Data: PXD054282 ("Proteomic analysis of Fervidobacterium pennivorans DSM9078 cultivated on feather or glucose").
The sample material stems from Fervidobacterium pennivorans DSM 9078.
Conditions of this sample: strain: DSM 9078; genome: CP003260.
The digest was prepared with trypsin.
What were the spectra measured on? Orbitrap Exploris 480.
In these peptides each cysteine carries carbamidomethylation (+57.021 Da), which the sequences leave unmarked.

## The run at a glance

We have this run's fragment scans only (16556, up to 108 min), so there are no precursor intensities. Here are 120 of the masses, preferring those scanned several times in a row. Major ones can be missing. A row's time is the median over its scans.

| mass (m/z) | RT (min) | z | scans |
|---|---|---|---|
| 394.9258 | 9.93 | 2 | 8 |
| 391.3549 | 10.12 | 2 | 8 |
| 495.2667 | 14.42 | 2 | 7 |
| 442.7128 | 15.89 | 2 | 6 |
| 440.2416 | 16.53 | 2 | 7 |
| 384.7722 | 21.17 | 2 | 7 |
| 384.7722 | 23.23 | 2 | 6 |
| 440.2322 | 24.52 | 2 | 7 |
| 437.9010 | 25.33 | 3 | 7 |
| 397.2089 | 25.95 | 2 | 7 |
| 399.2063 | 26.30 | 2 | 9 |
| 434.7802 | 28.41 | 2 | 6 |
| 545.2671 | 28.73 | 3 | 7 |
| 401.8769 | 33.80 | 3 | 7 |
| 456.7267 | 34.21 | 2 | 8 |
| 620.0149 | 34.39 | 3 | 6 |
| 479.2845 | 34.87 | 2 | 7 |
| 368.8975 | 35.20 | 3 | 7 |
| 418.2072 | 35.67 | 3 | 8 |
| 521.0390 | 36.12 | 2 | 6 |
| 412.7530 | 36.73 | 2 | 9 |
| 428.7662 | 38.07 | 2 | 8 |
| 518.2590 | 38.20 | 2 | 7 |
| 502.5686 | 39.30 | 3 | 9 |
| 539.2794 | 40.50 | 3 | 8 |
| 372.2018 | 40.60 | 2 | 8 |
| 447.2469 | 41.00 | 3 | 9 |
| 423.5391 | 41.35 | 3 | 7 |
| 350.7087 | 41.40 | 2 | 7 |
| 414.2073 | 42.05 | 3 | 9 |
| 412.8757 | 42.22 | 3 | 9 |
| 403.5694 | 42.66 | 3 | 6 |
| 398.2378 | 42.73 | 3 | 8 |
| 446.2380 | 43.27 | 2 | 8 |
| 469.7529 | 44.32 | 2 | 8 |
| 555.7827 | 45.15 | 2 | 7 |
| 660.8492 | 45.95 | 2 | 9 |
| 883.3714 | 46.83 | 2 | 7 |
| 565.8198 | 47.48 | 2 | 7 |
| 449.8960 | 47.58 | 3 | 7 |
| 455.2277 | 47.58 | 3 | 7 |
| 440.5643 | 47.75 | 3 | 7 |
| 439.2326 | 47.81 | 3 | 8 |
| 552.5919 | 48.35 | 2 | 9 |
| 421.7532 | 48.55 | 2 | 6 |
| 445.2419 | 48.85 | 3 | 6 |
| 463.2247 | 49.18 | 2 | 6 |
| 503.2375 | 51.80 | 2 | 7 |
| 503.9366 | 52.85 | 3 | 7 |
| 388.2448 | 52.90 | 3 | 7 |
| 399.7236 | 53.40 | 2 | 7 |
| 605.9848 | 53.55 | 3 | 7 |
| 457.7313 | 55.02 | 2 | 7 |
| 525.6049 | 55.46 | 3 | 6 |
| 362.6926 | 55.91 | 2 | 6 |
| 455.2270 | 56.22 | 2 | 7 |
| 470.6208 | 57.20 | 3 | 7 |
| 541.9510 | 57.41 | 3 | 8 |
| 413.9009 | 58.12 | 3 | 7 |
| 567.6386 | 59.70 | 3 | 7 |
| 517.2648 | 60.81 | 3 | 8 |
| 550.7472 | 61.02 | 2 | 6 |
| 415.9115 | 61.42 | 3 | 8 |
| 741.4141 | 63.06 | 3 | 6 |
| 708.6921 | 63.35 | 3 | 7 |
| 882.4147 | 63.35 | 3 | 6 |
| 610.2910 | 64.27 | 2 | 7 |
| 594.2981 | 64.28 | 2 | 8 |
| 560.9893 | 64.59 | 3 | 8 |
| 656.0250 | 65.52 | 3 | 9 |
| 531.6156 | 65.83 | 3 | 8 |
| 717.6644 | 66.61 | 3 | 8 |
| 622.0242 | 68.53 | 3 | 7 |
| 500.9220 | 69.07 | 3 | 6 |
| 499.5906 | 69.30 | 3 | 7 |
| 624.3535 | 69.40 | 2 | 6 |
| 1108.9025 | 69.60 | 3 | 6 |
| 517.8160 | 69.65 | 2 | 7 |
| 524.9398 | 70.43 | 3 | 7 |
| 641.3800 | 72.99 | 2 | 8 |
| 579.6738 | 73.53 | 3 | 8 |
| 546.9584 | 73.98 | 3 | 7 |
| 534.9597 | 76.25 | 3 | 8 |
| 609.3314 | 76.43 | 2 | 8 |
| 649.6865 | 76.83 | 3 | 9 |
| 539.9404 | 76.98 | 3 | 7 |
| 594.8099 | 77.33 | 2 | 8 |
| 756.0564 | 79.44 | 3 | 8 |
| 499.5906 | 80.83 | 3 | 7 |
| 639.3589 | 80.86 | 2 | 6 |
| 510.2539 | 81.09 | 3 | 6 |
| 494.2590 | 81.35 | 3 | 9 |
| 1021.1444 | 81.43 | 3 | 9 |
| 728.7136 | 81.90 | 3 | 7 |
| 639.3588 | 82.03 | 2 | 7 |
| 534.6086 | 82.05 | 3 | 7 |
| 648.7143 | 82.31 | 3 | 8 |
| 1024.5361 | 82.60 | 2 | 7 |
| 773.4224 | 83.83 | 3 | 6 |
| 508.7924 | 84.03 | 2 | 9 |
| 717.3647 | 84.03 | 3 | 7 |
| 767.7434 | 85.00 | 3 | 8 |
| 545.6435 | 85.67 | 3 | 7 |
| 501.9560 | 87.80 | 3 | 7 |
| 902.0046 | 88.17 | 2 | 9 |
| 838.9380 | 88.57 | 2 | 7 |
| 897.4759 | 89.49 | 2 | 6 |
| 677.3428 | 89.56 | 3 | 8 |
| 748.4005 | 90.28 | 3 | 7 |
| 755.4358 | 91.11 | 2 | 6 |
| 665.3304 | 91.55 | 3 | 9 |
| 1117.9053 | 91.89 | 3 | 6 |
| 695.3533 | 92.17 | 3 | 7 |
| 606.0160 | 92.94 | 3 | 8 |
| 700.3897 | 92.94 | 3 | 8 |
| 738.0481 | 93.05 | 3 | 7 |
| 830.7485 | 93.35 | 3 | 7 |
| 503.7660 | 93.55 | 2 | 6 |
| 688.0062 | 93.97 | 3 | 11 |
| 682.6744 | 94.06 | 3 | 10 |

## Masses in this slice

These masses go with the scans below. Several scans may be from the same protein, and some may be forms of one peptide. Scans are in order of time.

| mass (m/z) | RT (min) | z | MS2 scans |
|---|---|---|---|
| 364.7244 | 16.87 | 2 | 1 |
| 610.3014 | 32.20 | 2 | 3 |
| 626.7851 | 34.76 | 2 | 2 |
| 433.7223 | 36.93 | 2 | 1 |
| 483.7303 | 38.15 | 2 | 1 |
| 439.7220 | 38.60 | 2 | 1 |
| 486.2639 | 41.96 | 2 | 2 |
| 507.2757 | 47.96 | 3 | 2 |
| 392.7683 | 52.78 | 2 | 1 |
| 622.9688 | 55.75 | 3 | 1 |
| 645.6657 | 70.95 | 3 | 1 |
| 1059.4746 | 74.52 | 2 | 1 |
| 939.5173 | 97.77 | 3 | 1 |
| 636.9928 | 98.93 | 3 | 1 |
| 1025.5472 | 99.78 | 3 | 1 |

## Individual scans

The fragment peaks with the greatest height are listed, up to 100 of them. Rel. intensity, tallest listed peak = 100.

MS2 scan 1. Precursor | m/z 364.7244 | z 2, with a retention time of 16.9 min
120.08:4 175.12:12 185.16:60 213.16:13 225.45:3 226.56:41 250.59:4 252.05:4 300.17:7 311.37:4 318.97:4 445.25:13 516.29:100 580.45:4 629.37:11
Best candidate: VIAGNVR (confidence 0.99)
From: Polymerase/histidinol phosphatase N-terminal domain-containing protein (Ferpe_0423, H9UAM0)
Peak identities:
y1: 175.12
a2: 185.16
b2: 213.16
y4: 445.25
y5: 516.29
y6: 629.37

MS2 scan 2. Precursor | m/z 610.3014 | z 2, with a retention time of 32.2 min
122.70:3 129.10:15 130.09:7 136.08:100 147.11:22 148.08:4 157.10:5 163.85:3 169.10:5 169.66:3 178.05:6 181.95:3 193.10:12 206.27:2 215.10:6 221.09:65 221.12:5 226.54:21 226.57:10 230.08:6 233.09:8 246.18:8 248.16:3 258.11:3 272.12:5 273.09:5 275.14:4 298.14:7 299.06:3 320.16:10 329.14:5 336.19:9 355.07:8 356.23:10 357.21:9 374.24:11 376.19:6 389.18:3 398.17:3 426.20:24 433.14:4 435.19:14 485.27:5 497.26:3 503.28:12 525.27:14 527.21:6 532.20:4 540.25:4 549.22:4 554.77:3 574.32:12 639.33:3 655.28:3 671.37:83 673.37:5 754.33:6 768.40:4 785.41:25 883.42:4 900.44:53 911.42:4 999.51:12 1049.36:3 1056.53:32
Best candidate: YGVDNPAEQVK (confidence 0.99)
From: Sulfur relay protein TusB/DsrH (Ferpe_0827, H9UBQ0)
Peak identities:
y1-18: 129.10
y1-17: 130.09
immonium Y: 136.08
y1: 147.11
int. GV: 157.10
int. PA: 169.10
a2: 193.10
int. VD: 215.10
b2: 221.09
int. DN: 230.08
y2: 246.18
int. EQ: 258.11
int. GVD: 272.12
int. PAE: 298.14
b3: 320.16
y6^2+: 336.19
y3-18: 356.23
y3-17: 357.21
y3: 374.24
int. DNPA: 398.17
int. VDNP: 426.20
b4: 435.19
y4-18: 485.27
y4: 503.28
int. PAEQV: 525.27
b5-17: 532.20
b5: 549.22
y5: 574.32
y6: 671.37
y7-17: 768.40
y7: 785.41
y8-17: 883.42
y8: 900.44
y9: 999.51
y10: 1056.53

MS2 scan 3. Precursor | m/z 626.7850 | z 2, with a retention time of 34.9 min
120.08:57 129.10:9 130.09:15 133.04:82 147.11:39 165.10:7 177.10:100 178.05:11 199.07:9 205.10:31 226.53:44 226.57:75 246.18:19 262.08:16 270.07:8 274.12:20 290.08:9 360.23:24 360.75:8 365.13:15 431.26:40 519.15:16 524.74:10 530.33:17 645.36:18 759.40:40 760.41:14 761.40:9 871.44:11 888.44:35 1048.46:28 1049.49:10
Best candidate: GFCENDVANVK (confidence 0.99)
From: Sulfur relay protein TusB/DsrH (Ferpe_0827, H9UBQ0)
Peak identities:
immonium F: 120.08
y1-18: 129.10
y1-17: 130.09
immonium C(cam): 133.04
y1: 147.11
a2: 177.10
b2: 205.10
y2: 246.18
int. CE-28: 262.08
int. CE: 290.08
y3: 360.23
b3: 365.13
y4: 431.26
int. CEND: 519.15
y9^2+: 524.74
y5: 530.33
y6: 645.36
y7: 759.40
y8: 888.44
y9: 1048.46

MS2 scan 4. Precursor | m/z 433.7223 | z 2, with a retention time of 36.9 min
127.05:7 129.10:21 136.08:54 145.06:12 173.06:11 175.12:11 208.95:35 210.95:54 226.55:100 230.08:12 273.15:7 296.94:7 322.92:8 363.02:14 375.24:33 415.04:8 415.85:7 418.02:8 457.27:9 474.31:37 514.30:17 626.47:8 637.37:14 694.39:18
Best candidate: DGGYVSLR (confidence 0.99)
From: Alpha-amylase (Ferpe_1956, H9UER2)
Peak identities:
immonium Y: 136.08
a2: 145.06
b2: 173.06
y1: 175.12
b3: 230.08
y3: 375.24
y4-17: 457.27
y4: 474.31
y5: 637.37
y6: 694.39

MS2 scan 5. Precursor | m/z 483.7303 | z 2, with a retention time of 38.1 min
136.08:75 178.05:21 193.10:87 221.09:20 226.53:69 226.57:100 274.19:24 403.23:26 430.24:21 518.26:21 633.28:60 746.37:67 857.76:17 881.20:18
Best candidate: GYLDDEVR (confidence 0.99)
From: Polymerase/histidinol phosphatase N-terminal domain-containing protein (Ferpe_0423, H9UAM0)
Peak identities:
immonium Y: 136.08
a2: 193.10
b2: 221.09
y2: 274.19
y3: 403.23
y4: 518.26
y5: 633.28
y6: 746.37

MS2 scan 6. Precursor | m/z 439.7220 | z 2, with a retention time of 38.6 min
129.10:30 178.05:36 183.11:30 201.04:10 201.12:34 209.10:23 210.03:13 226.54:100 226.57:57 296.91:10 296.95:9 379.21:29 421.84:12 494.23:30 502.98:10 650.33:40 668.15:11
Best candidate: EVGVDGFR (confidence 0.90)
From: Alpha-amylase (Ferpe_1956, H9UER2)
Peak identities:
a2: 201.12
y3: 379.21
y4: 494.23
y6: 650.33

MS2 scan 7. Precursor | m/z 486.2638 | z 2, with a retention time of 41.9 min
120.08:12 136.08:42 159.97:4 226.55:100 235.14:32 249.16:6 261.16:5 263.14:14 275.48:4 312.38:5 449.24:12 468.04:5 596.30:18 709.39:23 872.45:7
Best candidate: VYIFSQSK (confidence 0.99)
From: Polymerase/histidinol phosphatase N-terminal domain-containing protein (Ferpe_0423, H9UAM0)
Peak identities:
immonium F: 120.08
immonium Y: 136.08
a2: 235.14
int. IF: 261.16
b2: 263.14
y4: 449.24
y5: 596.30
y6: 709.39
y7: 872.45

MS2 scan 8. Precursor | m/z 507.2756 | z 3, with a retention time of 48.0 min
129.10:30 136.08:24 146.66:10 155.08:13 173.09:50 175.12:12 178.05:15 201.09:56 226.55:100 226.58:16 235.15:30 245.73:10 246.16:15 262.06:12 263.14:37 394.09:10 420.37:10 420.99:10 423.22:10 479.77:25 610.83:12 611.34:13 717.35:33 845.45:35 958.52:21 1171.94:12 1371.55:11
Best candidate: AEVYVLKNDLEAR (confidence 0.99)
From: Sulfur relay protein TusB/DsrH (Ferpe_0827, H9UBQ0)
Peak identities:
immonium Y: 136.08
a2: 173.09
y1: 175.12
b2: 201.09
int. VY-28: 235.15
y2: 246.16
int. VY: 263.14
y7^2+: 423.22
y8^2+: 479.77
y10^2+: 610.83
y10^2+ iso1: 611.34
y6: 717.35
y7: 845.45
y8: 958.52

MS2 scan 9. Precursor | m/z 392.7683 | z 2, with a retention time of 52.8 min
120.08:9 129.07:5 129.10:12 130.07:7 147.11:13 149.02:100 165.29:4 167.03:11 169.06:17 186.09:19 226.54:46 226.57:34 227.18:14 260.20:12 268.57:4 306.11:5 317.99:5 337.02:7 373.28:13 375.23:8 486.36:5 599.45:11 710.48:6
Best candidate: GQLILLK (confidence 0.99)
From: Polymerase/histidinol phosphatase N-terminal domain-containing protein (Ferpe_0423, H9UAM0)
Peak identities:
y1-18: 129.10
y1: 147.11
b2-17: 169.06
b2: 186.09
y2: 260.20
y3: 373.28
y4: 486.36
y5: 599.45
y6-17: 710.48

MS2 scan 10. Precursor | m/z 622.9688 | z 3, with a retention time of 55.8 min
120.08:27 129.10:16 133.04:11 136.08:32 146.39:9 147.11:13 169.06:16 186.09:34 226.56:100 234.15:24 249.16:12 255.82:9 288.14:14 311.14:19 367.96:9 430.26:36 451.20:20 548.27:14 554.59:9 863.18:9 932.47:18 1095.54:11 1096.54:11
Best candidate: ANFYIYYSDKGDPVSK (confidence 0.90)
From: Polymerase/histidinol phosphatase N-terminal domain-containing protein (Ferpe_0423, H9UAM0)
Peak identities:
immonium F: 120.08
y1-18: 129.10
immonium Y: 136.08
y1: 147.11
b2-17: 169.06
b2: 186.09
y2: 234.15
int. FY: 311.14
y4: 430.26
y10^2+: 548.27
y9: 932.47
y10: 1095.54
y10 iso1: 1096.54

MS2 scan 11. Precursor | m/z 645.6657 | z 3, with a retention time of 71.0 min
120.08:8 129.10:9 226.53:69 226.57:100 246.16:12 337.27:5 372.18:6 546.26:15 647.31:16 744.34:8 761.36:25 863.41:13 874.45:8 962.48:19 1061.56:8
Best candidate: SKEEELFVVLNTANDAR (confidence 0.90)
From: Alpha-amylase (Ferpe_1956, H9UER2)
Peak identities:
immonium F: 120.08
y2: 246.16
y7-18^2+: 372.18
y5: 546.26
y6: 647.31
y7: 761.36
b7: 863.41
y8: 874.45
b8: 962.48
b9: 1061.56

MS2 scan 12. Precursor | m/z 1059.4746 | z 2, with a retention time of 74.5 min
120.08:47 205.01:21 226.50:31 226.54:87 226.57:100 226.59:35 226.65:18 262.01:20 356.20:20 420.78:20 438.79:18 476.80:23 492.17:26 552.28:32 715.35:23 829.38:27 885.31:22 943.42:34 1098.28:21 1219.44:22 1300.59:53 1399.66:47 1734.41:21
Best candidate: FNDDQVVDEINNYGANYK (confidence 0.90)
From: Polymerase/histidinol phosphatase N-terminal domain-containing protein (Ferpe_0423, H9UAM0)
Peak identities:
immonium F: 120.08
b4: 492.17
y5: 552.28
y6: 715.35
y7: 829.38
y8: 943.42
y11: 1300.59
y12: 1399.66

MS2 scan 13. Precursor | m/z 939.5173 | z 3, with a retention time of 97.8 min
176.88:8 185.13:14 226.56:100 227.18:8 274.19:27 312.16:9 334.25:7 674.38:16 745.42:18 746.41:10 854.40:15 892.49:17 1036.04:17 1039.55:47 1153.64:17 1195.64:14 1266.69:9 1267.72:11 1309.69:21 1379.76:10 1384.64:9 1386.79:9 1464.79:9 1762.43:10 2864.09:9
Best candidate: LAVANENDKVVLIQNGVFFAALTDVR (confidence 0.90)
From: Sulfur relay protein TusB/DsrH (Ferpe_0827, H9UBQ0)
Peak identities:
b2: 185.13
int. LI: 227.18
y2: 274.19
y6: 674.38
y7: 745.42
y8: 892.49
y9: 1039.55
y11: 1195.64
y12: 1309.69

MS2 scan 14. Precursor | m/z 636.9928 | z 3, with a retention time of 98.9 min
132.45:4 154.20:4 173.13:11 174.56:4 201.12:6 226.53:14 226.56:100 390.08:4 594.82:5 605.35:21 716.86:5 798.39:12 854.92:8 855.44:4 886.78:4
Best candidate: SLIYEDIMEALWNRR (confidence 0.90)
From: Polymerase/histidinol phosphatase N-terminal domain-containing protein (Ferpe_0423, H9UAM0)
Peak identities:
a2: 173.13
b2: 201.12
y9^2+: 594.82
y11^2+: 716.86
y12^2+: 798.39
y13^2+: 854.92

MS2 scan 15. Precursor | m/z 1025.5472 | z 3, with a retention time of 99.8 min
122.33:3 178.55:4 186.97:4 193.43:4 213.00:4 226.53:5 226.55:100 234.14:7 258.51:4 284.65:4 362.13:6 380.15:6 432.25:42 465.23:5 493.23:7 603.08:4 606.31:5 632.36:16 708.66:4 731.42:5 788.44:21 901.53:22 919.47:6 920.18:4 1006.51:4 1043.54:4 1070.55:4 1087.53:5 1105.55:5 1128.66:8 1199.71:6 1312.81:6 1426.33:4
Best candidate: YSELIQNASVVNSVEELANILGVSLPTSK (confidence 0.90)
From: Polymerase/histidinol phosphatase N-terminal domain-containing protein (Ferpe_0423, H9UAM0)
Peak identities:
y2: 234.14
b3-18: 362.13
b3: 380.15
y4: 432.25
a4: 465.23
b4: 493.23
b5: 606.31
y6: 632.36
y7: 731.42
y8: 788.44
y9: 901.53
b8: 919.47
b10-18: 1087.53
b10: 1105.55
y11: 1128.66
y12: 1199.71

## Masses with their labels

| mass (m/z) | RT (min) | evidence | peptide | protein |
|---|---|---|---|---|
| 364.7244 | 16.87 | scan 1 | VIAGNVR | Polymerase/histidinol phosphatase N-terminal domain-containing protein (H9UAM0) |
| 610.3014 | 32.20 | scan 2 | YGVDNPAEQVK | Sulfur relay protein TusB/DsrH (H9UBQ0) |
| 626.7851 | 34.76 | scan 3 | GFCENDVANVK | Sulfur relay protein TusB/DsrH (H9UBQ0) |
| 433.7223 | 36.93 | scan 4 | DGGYVSLR | Alpha-amylase (H9UER2) |
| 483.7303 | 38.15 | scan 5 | GYLDDEVR | Polymerase/histidinol phosphatase N-terminal domain-containing protein (H9UAM0) |
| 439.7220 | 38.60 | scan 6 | EVGVDGFR | Alpha-amylase (H9UER2) |
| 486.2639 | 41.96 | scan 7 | VYIFSQSK | Polymerase/histidinol phosphatase N-terminal domain-containing protein (H9UAM0) |
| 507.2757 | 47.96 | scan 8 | AEVYVLKNDLEAR | Sulfur relay protein TusB/DsrH (H9UBQ0) |
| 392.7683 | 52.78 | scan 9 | GQLILLK | Polymerase/histidinol phosphatase N-terminal domain-containing protein (H9UAM0) |
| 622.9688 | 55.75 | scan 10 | ANFYIYYSDKGDPVSK | Polymerase/histidinol phosphatase N-terminal domain-containing protein (H9UAM0) |
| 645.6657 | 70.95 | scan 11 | SKEEELFVVLNTANDAR | Alpha-amylase (H9UER2) |
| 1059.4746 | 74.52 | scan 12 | FNDDQVVDEINNYGANYK | Polymerase/histidinol phosphatase N-terminal domain-containing protein (H9UAM0) |
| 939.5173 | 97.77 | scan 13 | LAVANENDKVVLIQNGVFFAALTDVR | Sulfur relay protein TusB/DsrH (H9UBQ0) |
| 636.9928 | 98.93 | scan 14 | SLIYEDIMEALWNRR | Polymerase/histidinol phosphatase N-terminal domain-containing protein (H9UAM0) |
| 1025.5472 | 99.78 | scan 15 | YSELIQNASVVNSVEELANILGVSLPTSK | Polymerase/histidinol phosphatase N-terminal domain-containing protein (H9UAM0) |

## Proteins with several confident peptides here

- Scans 1, 5, 7, 9, 10, 12, 14 and 15: 8 peptides of Polymerase/histidinol phosphatase N-terminal domain-containing protein (Ferpe_0423, H9UAM0). These scans cover residues 233-247, 277-300, 525-531, 541-569, 628-635 and 677-701 of its 781 residues.
- Scans 2, 3, 8 and 13: 4 peptides of Sulfur relay protein TusB/DsrH (Ferpe_0827, H9UBQ0). These scans cover residues 8-44 and 49-72 of its 91 residues.
- Scans 4, 6 and 11: 3 peptides of Alpha-amylase (Ferpe_1956, H9UER2). These scans cover residues 257-264, 475-491 and 523-530 of its 849 residues.